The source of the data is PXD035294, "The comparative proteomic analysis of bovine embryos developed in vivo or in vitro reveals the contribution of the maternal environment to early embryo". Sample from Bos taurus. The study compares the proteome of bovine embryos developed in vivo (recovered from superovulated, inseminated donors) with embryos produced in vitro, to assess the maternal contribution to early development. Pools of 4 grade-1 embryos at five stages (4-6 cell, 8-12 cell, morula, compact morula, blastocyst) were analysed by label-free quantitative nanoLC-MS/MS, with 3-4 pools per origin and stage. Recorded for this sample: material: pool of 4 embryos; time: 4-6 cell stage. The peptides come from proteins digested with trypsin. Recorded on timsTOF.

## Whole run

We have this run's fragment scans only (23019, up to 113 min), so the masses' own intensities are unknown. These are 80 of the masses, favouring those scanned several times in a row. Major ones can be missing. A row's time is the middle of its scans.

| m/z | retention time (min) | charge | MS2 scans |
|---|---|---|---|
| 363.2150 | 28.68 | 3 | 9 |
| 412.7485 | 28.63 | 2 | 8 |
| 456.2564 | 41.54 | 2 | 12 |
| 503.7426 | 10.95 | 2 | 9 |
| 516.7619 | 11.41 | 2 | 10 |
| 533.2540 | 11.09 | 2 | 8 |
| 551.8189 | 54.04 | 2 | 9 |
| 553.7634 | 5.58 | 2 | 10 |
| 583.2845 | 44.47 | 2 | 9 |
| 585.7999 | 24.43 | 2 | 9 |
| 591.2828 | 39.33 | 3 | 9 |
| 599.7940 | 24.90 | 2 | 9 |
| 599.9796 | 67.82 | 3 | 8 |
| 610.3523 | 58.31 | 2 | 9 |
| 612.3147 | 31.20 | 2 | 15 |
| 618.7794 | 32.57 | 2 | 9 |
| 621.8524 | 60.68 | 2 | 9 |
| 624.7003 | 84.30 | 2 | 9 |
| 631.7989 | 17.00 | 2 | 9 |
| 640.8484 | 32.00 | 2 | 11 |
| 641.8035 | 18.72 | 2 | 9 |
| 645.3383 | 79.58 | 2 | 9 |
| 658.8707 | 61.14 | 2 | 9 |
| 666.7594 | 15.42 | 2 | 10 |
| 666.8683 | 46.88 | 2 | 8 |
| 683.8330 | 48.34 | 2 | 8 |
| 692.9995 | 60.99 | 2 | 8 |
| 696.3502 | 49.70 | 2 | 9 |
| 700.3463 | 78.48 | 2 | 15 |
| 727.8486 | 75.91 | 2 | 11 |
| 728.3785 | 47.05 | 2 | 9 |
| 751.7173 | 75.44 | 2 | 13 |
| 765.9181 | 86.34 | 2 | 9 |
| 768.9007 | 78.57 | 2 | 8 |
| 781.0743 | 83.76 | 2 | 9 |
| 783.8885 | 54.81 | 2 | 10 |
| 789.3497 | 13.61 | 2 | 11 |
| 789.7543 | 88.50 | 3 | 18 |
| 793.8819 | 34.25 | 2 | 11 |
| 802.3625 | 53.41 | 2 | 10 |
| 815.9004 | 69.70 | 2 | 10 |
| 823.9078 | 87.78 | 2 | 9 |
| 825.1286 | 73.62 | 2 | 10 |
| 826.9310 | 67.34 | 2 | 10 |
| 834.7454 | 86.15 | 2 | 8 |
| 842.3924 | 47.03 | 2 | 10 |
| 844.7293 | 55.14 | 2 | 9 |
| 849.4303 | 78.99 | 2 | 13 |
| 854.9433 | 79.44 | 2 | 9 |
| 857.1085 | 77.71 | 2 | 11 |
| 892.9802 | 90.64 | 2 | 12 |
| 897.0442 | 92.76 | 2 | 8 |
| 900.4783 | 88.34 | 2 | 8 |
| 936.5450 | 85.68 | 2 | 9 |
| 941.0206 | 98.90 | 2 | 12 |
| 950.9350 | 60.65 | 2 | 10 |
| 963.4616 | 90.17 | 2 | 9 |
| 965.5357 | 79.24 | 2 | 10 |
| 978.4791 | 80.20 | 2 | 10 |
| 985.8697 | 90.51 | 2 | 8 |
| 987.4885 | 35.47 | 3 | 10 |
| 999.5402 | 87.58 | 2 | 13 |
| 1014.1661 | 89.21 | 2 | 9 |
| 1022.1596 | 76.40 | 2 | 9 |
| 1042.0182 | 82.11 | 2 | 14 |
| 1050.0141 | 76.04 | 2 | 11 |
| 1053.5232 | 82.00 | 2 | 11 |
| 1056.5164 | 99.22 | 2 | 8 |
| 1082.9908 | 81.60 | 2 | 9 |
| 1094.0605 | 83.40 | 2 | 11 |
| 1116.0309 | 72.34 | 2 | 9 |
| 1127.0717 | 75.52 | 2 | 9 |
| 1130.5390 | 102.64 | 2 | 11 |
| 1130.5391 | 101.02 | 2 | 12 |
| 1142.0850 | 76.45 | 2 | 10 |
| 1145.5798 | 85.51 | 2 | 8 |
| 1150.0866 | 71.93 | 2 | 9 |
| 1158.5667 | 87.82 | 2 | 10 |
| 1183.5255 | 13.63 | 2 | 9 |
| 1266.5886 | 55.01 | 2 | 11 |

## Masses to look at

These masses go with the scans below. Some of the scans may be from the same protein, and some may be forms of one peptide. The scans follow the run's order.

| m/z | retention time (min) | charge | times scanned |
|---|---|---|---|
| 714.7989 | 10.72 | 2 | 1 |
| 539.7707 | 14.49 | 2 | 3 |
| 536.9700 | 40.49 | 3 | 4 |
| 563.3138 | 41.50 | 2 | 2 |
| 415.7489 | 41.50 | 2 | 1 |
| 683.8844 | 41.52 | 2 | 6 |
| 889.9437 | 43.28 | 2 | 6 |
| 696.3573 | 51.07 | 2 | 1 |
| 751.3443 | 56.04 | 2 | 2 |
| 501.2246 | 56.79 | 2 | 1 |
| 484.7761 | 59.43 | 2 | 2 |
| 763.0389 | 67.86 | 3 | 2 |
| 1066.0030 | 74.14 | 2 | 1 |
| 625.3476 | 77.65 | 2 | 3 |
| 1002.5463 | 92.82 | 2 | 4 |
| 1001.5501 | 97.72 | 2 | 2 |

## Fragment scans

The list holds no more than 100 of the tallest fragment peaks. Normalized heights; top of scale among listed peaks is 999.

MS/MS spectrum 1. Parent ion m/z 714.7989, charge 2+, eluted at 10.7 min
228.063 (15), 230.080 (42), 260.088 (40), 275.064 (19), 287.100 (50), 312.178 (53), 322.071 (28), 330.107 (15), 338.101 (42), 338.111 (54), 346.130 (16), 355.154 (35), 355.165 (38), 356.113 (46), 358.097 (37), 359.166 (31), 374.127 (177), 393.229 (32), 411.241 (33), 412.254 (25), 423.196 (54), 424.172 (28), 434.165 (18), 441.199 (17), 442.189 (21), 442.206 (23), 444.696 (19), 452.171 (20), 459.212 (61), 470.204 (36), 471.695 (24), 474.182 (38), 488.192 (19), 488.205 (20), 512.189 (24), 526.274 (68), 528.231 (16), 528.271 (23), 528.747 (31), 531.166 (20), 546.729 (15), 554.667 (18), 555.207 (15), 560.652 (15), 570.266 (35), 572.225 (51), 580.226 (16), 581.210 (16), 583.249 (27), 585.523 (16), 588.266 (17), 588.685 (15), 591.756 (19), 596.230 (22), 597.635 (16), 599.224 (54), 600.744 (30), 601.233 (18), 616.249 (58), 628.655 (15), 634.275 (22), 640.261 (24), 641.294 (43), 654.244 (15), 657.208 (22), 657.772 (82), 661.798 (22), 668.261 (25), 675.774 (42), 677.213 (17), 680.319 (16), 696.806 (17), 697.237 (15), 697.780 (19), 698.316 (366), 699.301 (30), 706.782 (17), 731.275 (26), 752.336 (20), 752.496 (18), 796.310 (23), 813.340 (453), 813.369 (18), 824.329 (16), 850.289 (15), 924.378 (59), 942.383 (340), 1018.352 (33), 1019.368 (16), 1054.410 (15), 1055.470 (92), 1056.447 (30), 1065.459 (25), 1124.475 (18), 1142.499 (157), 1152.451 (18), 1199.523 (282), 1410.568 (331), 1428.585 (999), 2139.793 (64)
Suggested sequence: NDGSLEDGDDVHR (99%)
What each peak is: 1428.59 [p], 813.34 [y7], 698.32 [y6], 942.38 [y8], 1199.52 [y11], 374.13 [b4], 1142.50 [y10], 1055.47 [y9], 657.77 [y12++], 526.27 [y4], 924.38 [y8-H2O], 616.25 [b6], 599.22 [b6-NH3], 312.18 [y2], 287.10 [b3], 356.11 [b4-H2O], 641.29 [y5], 230.08 [b2], 411.24 [y3], 1018.35 [b10], 393.23 [y3-H2O], 731.28 [b7], 471.70 [y8++], 796.31 [y7-NH3], 591.76 [y11-NH3++], 1124.48 [y10-H2O], 528.23 [y9++], 680.32 [y6-H2O]

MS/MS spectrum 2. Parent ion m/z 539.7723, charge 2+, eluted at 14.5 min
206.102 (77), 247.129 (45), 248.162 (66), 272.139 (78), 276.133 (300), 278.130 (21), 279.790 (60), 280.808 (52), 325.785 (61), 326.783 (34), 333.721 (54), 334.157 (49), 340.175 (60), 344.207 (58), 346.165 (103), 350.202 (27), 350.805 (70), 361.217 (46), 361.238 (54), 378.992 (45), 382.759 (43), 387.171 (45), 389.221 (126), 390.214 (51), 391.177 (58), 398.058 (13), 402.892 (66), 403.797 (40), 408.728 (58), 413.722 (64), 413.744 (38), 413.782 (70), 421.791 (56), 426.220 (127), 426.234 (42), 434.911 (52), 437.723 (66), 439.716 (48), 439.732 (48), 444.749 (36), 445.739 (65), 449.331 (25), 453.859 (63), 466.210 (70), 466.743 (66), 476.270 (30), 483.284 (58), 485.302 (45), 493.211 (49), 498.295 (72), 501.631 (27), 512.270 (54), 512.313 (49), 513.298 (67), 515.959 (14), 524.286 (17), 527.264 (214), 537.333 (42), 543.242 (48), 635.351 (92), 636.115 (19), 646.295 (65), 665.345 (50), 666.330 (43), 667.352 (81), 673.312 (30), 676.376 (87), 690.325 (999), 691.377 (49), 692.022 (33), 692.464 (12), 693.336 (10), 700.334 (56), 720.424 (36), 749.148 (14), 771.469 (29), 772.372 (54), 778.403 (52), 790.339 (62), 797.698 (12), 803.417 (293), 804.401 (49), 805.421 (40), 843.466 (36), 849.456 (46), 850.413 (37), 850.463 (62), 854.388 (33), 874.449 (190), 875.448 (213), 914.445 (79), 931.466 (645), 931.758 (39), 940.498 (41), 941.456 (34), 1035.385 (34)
Suggested sequence: FGALYTHNR (99%)
What each peak is: 690.33 [y5], 931.47 [y8], 276.13 [b3], 803.42 [y6], 527.26 [y4], 875.45 [y7 iso1], 874.45 [y7], 426.22 [y3], 389.22 [b4], 914.45 [y8-NH3], 272.14 [y2-NH3], 437.72 [y7++], 772.37 [b7-H2O], 673.31 [y5-NH3]

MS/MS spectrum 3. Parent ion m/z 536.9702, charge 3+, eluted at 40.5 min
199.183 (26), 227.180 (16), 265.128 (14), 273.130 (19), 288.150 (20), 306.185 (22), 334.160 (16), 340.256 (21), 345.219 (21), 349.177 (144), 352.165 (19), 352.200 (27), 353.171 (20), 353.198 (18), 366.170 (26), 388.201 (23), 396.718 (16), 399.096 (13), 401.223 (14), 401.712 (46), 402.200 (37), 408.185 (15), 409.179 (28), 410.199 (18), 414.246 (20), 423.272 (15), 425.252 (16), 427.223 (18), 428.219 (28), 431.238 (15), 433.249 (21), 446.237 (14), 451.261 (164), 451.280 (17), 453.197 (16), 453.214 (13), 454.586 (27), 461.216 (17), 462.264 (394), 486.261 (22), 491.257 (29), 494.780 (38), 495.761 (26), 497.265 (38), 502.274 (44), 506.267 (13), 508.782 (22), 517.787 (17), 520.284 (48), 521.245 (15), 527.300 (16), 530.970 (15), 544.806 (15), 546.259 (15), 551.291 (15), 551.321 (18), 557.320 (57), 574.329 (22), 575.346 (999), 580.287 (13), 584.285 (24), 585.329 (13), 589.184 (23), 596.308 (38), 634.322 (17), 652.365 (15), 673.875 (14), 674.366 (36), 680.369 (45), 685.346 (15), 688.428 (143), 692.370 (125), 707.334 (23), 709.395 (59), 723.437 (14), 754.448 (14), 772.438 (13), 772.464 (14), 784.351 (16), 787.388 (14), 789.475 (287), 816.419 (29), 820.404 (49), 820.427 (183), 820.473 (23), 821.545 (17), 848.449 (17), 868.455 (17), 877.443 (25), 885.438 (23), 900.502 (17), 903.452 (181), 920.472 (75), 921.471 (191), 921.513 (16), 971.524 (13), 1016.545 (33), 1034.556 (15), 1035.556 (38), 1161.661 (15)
Suggested sequence: LTHVSPGQTIILSSR (99%)
What each peak is: 575.35 [y5], 462.26 [y4], 789.48 [y7], 921.47 [b9], 820.43 [b8], 903.45 [b9-H2O], 451.26 [b4], 349.18 [y3], 688.43 [y6], 692.37 [b7], 709.40 [b14-NH3++], 520.28 [b5-H2O], 401.71 [b8-H2O++], 497.27 [internal-PGQTI], 402.20 [b8-NH3++], 674.37 [b7-H2O], 1016.55 [b10-H2O], 352.20 [b3], 508.78 [b10-H2O++], 574.33 [b11++], 340.26 [internal-IIL], 433.25 [b4-H2O], 517.79 [b10++], 900.50 [y8-NH3], 527.30 [y10-H2O++], 1034.56 [b10], 530.97 [p-H2O+++], 772.46 [y7-NH3]

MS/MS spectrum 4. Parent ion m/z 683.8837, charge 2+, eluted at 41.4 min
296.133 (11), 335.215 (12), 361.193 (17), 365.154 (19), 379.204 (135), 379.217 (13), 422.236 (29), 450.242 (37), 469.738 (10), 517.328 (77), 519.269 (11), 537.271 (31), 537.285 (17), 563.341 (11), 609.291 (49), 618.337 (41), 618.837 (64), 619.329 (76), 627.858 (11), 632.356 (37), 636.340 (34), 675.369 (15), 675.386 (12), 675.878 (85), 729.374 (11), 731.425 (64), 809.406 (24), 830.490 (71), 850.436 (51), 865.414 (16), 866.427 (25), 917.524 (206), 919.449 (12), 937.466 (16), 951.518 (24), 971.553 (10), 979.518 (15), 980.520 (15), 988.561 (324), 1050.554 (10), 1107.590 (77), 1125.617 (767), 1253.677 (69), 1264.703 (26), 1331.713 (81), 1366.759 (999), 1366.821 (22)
Suggested sequence: IQHASVVDSLGLK (99%)
What each peak is: 1366.76 [p], 1125.62 [y11], 988.56 [y10], 917.52 [y9], 379.20 [b3], 517.33 [y5], 830.49 [y8], 1253.68 [y12], 731.43 [y7], 850.44 [b8], 618.34 [b6-H2O], 450.24 [b4], 632.36 [y6], 636.34 [b6], 537.27 [b5], 361.19 [b3-H2O], 937.47 [b9], 675.37 [p-NH3++], 919.45 [b9-H2O], 519.27 [b5-H2O], 296.13 [internal-HAS], 1050.55 [b10]

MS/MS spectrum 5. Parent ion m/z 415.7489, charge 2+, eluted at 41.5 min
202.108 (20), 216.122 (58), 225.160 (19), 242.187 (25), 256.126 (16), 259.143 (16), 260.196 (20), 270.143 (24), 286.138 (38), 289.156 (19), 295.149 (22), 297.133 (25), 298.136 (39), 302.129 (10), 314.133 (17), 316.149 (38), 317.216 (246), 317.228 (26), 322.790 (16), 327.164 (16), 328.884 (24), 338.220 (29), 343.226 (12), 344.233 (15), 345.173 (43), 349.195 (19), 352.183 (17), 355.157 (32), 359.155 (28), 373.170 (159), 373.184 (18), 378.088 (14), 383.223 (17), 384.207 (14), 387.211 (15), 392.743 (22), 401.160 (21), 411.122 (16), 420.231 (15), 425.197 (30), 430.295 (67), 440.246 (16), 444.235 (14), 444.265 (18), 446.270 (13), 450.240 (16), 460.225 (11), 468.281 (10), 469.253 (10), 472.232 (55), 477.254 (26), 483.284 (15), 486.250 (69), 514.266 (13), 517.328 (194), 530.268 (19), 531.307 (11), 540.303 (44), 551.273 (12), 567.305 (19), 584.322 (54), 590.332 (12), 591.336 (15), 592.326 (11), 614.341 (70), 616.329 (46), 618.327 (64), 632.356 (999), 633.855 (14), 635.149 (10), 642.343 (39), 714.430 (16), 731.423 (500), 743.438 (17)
Against scan 4, the neutral mass is about 536.27 Da lighter. The peaks in common include scan 4's y5, y6 and y7.
Suggested sequence: VVDSLGLK (99%)
What each peak is: 632.36 [y6], 731.42 [y7], 317.22 [y3], 517.33 [y5], 373.17 [internal-DSLG], 614.34 [y6-H2O], 430.30 [y4], 298.14 [internal-DSL-H2O], 316.15 [internal-DSL], 260.20 [y2]

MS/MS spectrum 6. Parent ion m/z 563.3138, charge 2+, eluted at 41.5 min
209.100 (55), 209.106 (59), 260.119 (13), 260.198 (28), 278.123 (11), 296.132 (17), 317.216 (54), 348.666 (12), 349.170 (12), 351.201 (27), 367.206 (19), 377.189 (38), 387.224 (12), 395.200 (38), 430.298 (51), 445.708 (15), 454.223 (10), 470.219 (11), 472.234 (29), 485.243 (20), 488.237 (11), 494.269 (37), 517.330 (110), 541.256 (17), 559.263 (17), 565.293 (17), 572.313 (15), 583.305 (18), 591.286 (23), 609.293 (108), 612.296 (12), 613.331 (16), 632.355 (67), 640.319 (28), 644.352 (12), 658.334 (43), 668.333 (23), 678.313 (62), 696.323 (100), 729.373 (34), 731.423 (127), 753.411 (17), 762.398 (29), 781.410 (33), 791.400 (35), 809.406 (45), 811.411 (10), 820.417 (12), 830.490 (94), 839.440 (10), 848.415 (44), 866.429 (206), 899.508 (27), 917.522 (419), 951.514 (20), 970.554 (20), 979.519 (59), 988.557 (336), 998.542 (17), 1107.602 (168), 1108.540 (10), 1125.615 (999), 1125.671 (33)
Compared with scan 4, the neutral mass is about 241.14 Da lighter. The peaks in common include that scan's y5, y6, y7, y8, y9 and y10. Moved by the same mass: scan 4's b4 to 209.10 (b2 here), b5 to 296.13 (b3 here), b6 to 395.20 (b4 here), b8 to 609.29 (b6 here), b9 to 696.32 (b7 here).
Suggested sequence: HASVVDSLGLK (99%)
What each peak is: 1125.62 [p], 917.52 [y9], 988.56 [y10], 866.43 [b9], 731.42 [y7], 517.33 [y5], 609.29 [b6], 696.32 [b7], 830.49 [y8], 632.36 [y6], 678.31 [b7-H2O], 979.52 [b10], 209.10 [b2], 317.22 [y3], 430.30 [y4], 809.41 [b8], 848.42 [b9-H2O], 377.19 [b4-H2O], 395.20 [b4], 494.27 [b5], 791.40 [b8-H2O], 781.41 [a8], 260.20 [y2], 899.51 [y9-H2O], 591.29 [b6-H2O], 668.33 [a7], 951.51 [a10], 970.55 [y10-H2O], 367.21 [a4], 296.13 [b3], 348.67 [b7++], 278.12 [b3-H2O]

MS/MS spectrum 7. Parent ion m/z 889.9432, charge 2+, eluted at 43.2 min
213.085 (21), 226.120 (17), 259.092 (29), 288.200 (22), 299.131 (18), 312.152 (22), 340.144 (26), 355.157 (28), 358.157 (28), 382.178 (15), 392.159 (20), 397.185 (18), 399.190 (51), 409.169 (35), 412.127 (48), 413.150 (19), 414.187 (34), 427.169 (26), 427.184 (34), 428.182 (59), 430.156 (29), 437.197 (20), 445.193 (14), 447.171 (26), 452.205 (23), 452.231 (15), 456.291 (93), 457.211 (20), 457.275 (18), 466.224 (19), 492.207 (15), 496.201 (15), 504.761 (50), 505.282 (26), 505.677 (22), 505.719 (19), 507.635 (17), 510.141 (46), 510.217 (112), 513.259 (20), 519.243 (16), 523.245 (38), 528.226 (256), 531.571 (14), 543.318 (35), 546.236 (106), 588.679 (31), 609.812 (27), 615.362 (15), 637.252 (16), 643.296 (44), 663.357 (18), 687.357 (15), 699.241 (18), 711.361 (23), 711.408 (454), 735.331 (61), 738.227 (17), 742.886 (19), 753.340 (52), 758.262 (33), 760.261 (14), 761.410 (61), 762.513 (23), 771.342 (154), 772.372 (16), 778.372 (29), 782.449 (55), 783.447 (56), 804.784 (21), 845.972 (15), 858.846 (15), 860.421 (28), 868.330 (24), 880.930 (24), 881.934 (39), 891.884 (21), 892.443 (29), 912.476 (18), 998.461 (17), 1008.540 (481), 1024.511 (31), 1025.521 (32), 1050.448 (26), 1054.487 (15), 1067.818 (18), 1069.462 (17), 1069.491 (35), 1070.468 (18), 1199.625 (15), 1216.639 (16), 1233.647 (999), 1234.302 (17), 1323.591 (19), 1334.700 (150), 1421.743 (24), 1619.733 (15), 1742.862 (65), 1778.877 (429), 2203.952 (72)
Suggested sequence: EEVSTPQPEAPASPALR (99%)
What each peak is: 1233.65 [y12], 1008.54 [y10], 711.41 [y7], 1778.88 [p], 528.23 [b5-H2O], 771.34 [b7], 1334.70 [y13], 546.24 [b5], 456.29 [y4], 782.45 [y8], 753.34 [b7-H2O], 643.30 [b6], 523.25 [internal-PQPEA], 543.32 [y5], 427.18 [b4-H2O], 259.09 [b2], 358.16 [b3], 355.16 [internal-QPE], 340.14 [b3-H2O], 1050.45 [b10-H2O], 1421.74 [y14], 880.93 [p-H2O++], 711.36 [y14++], 288.20 [y2], 1323.59 [b13], 466.22 [internal-PEAPA], 1216.64 [y12-NH3], 445.19 [b4]

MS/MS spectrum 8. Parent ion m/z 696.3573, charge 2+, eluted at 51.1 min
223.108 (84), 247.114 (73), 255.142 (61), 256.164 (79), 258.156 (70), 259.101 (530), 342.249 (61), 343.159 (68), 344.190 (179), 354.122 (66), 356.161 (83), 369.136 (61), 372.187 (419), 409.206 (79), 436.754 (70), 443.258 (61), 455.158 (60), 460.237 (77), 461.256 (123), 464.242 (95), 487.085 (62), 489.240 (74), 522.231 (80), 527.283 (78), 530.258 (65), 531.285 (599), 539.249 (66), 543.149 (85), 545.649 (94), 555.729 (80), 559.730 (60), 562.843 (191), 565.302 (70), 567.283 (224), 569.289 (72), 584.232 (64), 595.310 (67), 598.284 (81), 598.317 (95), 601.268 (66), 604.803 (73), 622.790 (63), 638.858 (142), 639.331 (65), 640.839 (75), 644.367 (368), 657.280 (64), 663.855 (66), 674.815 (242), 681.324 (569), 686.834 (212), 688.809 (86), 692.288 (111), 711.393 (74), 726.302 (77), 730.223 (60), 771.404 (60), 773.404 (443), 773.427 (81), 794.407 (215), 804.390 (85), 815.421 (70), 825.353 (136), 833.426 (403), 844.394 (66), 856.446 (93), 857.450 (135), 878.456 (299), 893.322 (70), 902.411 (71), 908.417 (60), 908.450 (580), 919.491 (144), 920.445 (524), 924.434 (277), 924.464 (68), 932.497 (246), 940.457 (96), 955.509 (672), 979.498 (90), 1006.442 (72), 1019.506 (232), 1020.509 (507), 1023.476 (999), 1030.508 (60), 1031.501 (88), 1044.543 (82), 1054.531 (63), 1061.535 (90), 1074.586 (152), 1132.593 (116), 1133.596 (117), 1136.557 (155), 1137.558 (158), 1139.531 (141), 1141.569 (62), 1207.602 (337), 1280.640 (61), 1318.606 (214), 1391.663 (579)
Suggested sequence: IAAIDNLNQYTR (90%)
What each peak is: 1023.48 [y8], 908.45 [y7], 681.32 [y5], 1207.60 [y10], 567.28 [y4], 794.41 [y6], 1137.56 [y9 iso1], 1136.56 [y9], 598.32 [b6], 256.16 [b3], 711.39 [b7], 1006.44 [y8-NH3], 258.16 [y2-H2O], 343.16 [internal-IDN]

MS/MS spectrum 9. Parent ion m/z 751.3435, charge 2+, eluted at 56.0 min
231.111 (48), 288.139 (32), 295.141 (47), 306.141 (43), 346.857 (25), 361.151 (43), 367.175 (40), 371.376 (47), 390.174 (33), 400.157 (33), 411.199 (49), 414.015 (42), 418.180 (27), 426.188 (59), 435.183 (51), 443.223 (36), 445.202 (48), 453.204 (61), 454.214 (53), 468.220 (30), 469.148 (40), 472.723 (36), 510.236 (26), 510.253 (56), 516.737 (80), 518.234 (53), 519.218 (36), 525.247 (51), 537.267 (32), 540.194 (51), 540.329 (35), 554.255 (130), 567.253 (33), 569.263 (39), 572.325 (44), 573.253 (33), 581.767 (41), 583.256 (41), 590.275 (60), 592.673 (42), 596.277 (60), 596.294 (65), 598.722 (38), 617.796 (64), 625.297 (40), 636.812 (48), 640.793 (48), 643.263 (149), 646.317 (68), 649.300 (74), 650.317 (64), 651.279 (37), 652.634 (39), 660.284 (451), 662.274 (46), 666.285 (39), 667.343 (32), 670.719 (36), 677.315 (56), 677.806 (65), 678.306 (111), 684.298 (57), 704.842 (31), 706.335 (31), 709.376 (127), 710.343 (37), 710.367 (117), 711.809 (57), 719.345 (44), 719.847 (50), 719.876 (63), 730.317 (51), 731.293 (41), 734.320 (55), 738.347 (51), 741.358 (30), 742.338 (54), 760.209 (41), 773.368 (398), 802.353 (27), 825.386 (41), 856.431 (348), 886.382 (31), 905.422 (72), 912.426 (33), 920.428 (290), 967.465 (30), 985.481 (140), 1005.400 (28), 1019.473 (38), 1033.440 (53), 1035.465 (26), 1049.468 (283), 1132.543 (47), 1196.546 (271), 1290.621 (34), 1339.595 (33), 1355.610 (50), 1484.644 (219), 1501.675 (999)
Suggested sequence: FGTFEFLSNHM[+15.9949]R (99%)
What each peak is: 1501.68 [p], 660.28 [y5], 773.37 [y6], 856.43 [y7-CH4SO], 920.43 [y7], 1049.47 [y8], 1196.55 [y9], 643.26 [y5-NH3], 985.48 [y8-CH4SO], 516.74 [y8-NH3++], 649.30 [y10++], 677.81 [y11++], 453.20 [b4], 590.28 [y9-NH3++], 742.34 [p-H2O++], 435.18 [internal-GTFE], 525.25 [y8++], 719.85 [p-CH4SO++ iso1], 640.79 [y10-NH3++], 1132.54 [y9-CH4SO], 719.35 [p-CH4SO++], 306.14 [b3], 581.77 [b10-H2O++], 1290.62 [y11-CH4SO], 573.25 [y4], 537.27 [internal-FEFL], 288.14 [b3-H2O]

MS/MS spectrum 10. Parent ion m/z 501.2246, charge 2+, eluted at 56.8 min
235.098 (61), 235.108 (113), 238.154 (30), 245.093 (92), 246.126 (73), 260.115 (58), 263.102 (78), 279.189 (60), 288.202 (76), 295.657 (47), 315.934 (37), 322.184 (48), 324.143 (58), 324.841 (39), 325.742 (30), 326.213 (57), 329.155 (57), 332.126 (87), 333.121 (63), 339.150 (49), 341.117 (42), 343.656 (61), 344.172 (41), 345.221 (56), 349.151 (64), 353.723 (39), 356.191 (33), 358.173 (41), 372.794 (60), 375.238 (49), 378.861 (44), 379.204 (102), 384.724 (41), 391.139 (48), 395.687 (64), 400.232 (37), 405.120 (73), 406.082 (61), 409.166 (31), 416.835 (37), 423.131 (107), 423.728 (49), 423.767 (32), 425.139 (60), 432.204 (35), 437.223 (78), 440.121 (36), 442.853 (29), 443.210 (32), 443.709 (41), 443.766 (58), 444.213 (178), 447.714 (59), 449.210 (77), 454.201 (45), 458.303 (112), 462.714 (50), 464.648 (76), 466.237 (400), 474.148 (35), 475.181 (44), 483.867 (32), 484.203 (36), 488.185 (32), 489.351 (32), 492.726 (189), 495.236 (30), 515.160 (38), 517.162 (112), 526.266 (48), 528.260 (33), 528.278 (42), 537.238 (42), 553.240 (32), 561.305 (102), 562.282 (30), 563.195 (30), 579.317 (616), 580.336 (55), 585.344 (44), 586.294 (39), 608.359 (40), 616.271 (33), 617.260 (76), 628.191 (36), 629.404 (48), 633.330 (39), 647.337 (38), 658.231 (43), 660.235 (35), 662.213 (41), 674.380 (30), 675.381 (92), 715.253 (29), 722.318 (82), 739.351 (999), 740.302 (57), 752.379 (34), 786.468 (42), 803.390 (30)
Suggested sequence: DFC[+57.0215]ISGFR (99%)
What each peak is: 739.35 [y6], 579.32 [y5], 466.24 [y4], 235.11 [a2], 423.13 [b3], 379.20 [y3], 561.31 [y5-H2O], 245.09 [b2-H2O], 722.32 [y6-NH3], 263.10 [b2], 449.21 [y4-NH3], 405.12 [b3-H2O], 322.18 [y2], 443.71 [y7++], 562.28 [y5-NH3]

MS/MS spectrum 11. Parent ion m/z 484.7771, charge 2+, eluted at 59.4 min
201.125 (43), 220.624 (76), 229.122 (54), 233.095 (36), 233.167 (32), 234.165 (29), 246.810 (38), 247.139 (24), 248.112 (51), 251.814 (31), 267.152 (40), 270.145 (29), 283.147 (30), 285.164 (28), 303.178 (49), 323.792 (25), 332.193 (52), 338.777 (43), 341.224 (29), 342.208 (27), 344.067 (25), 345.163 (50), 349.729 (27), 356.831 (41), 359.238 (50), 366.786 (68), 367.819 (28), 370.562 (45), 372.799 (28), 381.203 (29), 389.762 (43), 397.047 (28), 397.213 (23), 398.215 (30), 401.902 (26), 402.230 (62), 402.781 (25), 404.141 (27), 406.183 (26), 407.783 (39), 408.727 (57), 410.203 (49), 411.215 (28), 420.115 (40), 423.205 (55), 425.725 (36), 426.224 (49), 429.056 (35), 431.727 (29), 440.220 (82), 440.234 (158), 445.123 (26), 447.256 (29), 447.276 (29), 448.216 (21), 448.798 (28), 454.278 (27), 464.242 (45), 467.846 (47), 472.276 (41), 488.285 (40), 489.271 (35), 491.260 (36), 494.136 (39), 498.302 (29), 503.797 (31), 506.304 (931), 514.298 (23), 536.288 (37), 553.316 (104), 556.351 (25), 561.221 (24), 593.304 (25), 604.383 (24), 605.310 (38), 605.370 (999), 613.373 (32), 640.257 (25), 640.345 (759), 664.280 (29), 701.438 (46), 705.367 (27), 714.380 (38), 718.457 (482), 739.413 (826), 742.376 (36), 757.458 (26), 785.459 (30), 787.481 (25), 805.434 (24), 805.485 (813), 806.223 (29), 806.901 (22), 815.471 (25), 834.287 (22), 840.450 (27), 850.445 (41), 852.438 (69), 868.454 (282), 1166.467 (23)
Suggested sequence: YSIVFIAR (99%)
What each peak is: 605.37 [y5], 506.30 [y4], 805.49 [y7], 718.46 [y6], 332.19 [internal-FIA], 359.24 [y3], 701.44 [y6-NH3], 489.27 [y4-NH3], 341.22 [y3-H2O], 447.26 [internal-SIVF], 342.21 [y3-NH3], 787.48 [y7-H2O]

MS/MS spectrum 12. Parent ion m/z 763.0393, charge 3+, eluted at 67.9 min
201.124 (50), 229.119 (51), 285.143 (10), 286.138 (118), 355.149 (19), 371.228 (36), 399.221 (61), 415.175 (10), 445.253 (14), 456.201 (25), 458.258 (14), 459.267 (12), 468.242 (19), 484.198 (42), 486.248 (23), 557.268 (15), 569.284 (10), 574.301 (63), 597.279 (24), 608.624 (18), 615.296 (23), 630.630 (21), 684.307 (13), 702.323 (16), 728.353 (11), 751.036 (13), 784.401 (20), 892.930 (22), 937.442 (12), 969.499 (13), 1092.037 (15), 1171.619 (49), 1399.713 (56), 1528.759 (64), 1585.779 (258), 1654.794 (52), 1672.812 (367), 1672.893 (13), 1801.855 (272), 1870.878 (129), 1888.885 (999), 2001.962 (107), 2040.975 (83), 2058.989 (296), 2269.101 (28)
Suggested sequence: DLGLSESGEEVNAAILDEGGRR (99%)
What each peak is: 1888.89 [y18], 1672.81 [y16], 2058.99 [y20], 1801.86 [y17], 1585.78 [y15], 1870.88 [y18-H2O], 286.14 [b3], 2001.96 [y19], 2040.98 [y20-H2O], 1528.76 [y14], 574.30 [y5], 399.22 [b4], 1399.71 [y13], 1654.79 [y16-H2O], 229.12 [b2], 201.12 [a2], 1171.62 [y11], 371.23 [a4], 597.28 [b6-H2O], 486.25 [b5], 615.30 [b6], 784.40 [y7-H2O], 468.24 [b5-H2O], 702.32 [b7], 557.27 [y5-NH3], 458.26 [a5], 969.50 [y9-NH3]

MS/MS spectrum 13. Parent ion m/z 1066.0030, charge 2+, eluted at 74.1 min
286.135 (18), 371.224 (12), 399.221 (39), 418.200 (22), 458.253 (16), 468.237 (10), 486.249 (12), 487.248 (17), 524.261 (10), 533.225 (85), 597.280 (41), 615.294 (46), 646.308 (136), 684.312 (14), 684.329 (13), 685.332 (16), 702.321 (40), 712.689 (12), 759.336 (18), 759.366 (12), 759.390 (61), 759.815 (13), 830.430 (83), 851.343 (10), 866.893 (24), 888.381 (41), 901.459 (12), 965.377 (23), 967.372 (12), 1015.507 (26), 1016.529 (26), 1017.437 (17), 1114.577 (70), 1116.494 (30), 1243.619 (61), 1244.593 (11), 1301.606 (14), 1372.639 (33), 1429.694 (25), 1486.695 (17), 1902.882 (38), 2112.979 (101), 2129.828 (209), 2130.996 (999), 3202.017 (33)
Relative to scan 12, the neutral mass is about 156.10 Da lighter. The peaks in common include scan 12's b3, b4, b5, b6 and b7. Moved by the same mass: that scan's y5 to 418.20 (y4 here), y11 to 1015.51 (y10 here), y13 to 1243.62 (y12 here), y14 to 1372.64 (y13 here), y15 to 1429.69 (y14 here).
Suggested sequence: DLGLSESGEEVNAAILDEGGR (99%)
What each peak is: 2131.00 [p], 646.31 [y6], 533.23 [y5], 830.43 [y8], 1114.58 [y11], 1243.62 [y12], 759.39 [y7], 615.29 [b6], 597.28 [b6-H2O], 888.38 [b9], 702.32 [b7], 399.22 [b4], 1902.88 [y19], 1372.64 [y13], 1116.49 [b11], 1015.51 [y10], 1429.69 [y14], 866.89 [y17++], 418.20 [y4], 759.34 [b8], 286.14 [b3], 1017.44 [b10], 458.25 [a5], 684.31 [b7-H2O], 901.46 [y9], 371.22 [a4], 486.25 [b5], 468.24 [b5-H2O]

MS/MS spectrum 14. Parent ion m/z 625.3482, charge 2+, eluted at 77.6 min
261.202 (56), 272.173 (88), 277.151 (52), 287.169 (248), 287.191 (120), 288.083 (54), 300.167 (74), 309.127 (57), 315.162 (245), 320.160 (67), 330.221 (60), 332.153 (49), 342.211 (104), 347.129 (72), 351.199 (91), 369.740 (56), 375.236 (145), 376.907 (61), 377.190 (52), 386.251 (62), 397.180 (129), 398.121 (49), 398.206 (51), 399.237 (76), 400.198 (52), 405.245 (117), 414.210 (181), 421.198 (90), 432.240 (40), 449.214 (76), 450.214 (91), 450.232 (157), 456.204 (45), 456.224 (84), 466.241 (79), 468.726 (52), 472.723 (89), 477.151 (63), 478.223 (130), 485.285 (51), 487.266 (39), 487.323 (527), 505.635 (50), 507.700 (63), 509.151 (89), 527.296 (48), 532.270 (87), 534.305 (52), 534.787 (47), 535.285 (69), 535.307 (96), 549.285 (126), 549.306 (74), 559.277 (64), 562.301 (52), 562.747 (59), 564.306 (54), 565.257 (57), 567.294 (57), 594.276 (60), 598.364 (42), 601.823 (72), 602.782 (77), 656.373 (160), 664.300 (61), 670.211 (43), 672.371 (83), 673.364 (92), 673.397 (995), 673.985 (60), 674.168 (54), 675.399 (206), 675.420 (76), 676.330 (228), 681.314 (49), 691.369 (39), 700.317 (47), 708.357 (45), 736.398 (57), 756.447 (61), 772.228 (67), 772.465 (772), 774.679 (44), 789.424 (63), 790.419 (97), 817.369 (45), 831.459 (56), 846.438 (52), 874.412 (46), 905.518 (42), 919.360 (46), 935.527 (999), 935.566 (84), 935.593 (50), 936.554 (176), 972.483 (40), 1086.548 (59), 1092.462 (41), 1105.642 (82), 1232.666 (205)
Suggested sequence: GSGLYVWINLK (99%)
What each peak is: 935.53 [y7], 673.40 [y5], 772.47 [y6], 487.32 [y4], 287.17 [a4], 315.16 [b4], 414.21 [internal-WIN], 656.37 [y5-NH3], 450.23 [a5], 478.22 [b5], 1105.64 [y9], 399.24 [internal-VWI], 449.21 [internal-YVW], 559.28 [b6-H2O], 1086.55 [b10-NH3], 562.30 [internal-LYVW], 527.30 [internal-WINL], 972.48 [b9-H2O]

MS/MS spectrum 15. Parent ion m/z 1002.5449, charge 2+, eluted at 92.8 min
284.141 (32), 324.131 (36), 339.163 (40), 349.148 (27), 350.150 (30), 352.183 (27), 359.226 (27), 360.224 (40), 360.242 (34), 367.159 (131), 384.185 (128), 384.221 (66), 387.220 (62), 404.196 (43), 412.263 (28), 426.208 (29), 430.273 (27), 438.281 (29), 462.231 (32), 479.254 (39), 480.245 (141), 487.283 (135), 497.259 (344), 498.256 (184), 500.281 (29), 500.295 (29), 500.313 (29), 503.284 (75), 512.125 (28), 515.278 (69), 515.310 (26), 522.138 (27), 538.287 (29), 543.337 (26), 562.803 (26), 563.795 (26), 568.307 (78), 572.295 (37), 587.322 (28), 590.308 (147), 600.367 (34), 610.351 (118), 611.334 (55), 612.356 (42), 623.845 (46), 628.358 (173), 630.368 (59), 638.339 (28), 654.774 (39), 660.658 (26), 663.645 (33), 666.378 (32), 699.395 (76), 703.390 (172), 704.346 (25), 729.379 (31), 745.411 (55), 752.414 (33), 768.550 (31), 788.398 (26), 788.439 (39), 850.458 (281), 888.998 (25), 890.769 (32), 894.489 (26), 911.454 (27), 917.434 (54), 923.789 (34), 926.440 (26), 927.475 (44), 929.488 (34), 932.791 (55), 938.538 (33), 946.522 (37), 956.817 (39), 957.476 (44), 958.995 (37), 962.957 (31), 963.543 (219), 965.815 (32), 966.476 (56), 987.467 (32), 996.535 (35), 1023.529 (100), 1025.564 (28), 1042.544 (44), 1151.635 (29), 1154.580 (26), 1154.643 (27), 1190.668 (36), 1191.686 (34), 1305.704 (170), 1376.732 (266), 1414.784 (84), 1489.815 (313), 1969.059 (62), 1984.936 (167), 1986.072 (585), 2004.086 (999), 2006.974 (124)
Suggested sequence: QATTIIADNIIFLSDQIK (99%)
What each peak is: 2004.09 [p], 497.26 [b5-H2O], 1489.82 [y13], 850.46 [y7], 1376.73 [y12], 963.54 [y8], 498.26 [b5-NH3], 628.36 [b6], 703.39 [y6], 1305.70 [y11], 590.31 [y5], 487.28 [a5], 384.19 [b4-H2O], 610.35 [b6-H2O], 1023.53 [b10-H2O], 1414.78 [b13], 699.40 [b7], 503.28 [y4], 515.28 [b5], 387.22 [internal-ATTI], 611.33 [b6-NH3], 745.41 [y13++], 946.52 [y8-NH3], 572.30 [y5-H2O], 1190.67 [y10], 600.37 [a6], 587.32 [y10-NH3++], 911.45 [b9-NH3], 1154.64 [b11], 894.49 [y16-NH3++]

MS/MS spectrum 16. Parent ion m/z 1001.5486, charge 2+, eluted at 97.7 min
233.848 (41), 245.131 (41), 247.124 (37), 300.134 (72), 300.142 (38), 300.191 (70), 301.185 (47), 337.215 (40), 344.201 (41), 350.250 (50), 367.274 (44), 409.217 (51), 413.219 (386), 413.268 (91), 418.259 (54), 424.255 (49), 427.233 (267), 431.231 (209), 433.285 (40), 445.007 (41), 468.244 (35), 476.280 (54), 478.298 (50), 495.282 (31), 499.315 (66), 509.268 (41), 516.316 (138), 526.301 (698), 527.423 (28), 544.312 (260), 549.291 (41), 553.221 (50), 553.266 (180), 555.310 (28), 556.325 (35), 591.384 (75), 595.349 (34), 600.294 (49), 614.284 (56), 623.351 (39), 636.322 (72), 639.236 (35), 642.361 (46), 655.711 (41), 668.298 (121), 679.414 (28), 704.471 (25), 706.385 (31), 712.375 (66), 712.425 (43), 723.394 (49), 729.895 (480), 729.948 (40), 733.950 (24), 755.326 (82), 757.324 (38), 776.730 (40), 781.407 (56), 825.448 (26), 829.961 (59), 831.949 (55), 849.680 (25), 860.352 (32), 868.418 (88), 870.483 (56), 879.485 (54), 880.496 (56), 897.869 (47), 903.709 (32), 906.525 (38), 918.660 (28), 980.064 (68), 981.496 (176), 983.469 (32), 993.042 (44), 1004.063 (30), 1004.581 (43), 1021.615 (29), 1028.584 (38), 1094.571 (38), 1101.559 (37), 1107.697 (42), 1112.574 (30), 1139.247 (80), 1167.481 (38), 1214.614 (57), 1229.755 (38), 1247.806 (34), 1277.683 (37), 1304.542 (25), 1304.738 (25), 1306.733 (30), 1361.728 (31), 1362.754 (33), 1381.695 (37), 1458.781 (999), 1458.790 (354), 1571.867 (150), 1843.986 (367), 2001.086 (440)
Suggested sequence: MIVSLPGPILLLSDGSSFR (99%)
What each peak is: 526.30 [b5-H2O], 729.90 [y14++], 413.22 [b4-H2O], 1458.79 [y14], 544.31 [b5], 431.23 [b4], 553.27 [y5], 981.50 [y9], 1571.87 [y15], 516.32 [a5], 668.30 [y6], 868.42 [y8], 755.33 [y7], 591.38 [internal-PGPILL], 300.19 [internal-IVS], 829.96 [y16++], 870.48 [y17-H2O++], 879.49 [y17++], 409.22 [y3], 478.30 [internal-PGPIL], 993.04 [p-NH3++], 245.13 [b2], 344.20 [b3], 623.35 [b6-H2O], 1094.57 [y10], 1229.76 [b12-H2O], 1361.73 [y13], 1021.62 [b10], 1304.74 [y12]

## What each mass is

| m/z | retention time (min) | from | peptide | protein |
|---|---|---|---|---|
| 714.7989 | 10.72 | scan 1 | NDGSLEDGDDVHR | SERINC1 |
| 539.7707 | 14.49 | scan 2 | FGALYTHNR | ACCSL |
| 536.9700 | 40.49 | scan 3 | LTHVSPGQTIILSSR | ZP2 |
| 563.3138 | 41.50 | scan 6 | HASVVDSLGLK | ZP2 |
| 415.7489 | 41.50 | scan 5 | VVDSLGLK | ZP2 |
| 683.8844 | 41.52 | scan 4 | IQHASVVDSLGLK | ZP2 |
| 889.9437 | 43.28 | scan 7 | EEVSTPQPEAPASPALR | ACCSL |
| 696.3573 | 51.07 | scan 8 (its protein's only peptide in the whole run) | IAAIDNLNQYTR | KYAT3 (rests on one peptide) |
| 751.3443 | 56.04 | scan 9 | FGTFEFLSNHM[+15.9949]R | SLC25A1 |
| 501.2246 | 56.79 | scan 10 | DFC[+57.0215]ISGFR | ACCSL |
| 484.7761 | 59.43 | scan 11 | YSIVFIAR | KNG1 (or a close relative) |
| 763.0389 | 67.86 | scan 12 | DLGLSESGEEVNAAILDEGGRR | PDIA4 |
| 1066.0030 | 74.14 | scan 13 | DLGLSESGEEVNAAILDEGGR | PDIA4 |
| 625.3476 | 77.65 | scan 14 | GSGLYVWINLK | ACCSL |
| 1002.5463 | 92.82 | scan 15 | QATTIIADNIIFLSDQIK | SSBP1 |
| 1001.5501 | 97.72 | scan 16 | MIVSLPGPILLLSDGSSFR | ZP2 |

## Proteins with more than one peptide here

- Scans 2, 7, 10 and 14: 4 peptides of 1-aminocyclopropane-1-carboxylate synthase homolog (inactive) like (ACCSL, A0AAA9T1J8). These scans cover residues 533-549, 616-626 and 705-721 of its 723 residues.
- Scans 3, 4, 5, 6 and 16: 5 peptides of Zona pellucida sperm-binding protein 2 (ZP2, Q9BH10). These scans cover residues 68-80, 239-253 and 647-665 of its 713 residues.
- Scans 12 and 13: 2 peptides of Protein disulfide-isomerase A4 (PDIA4, Q29RV1). These scans cover residues 462-483 of its 643 residues.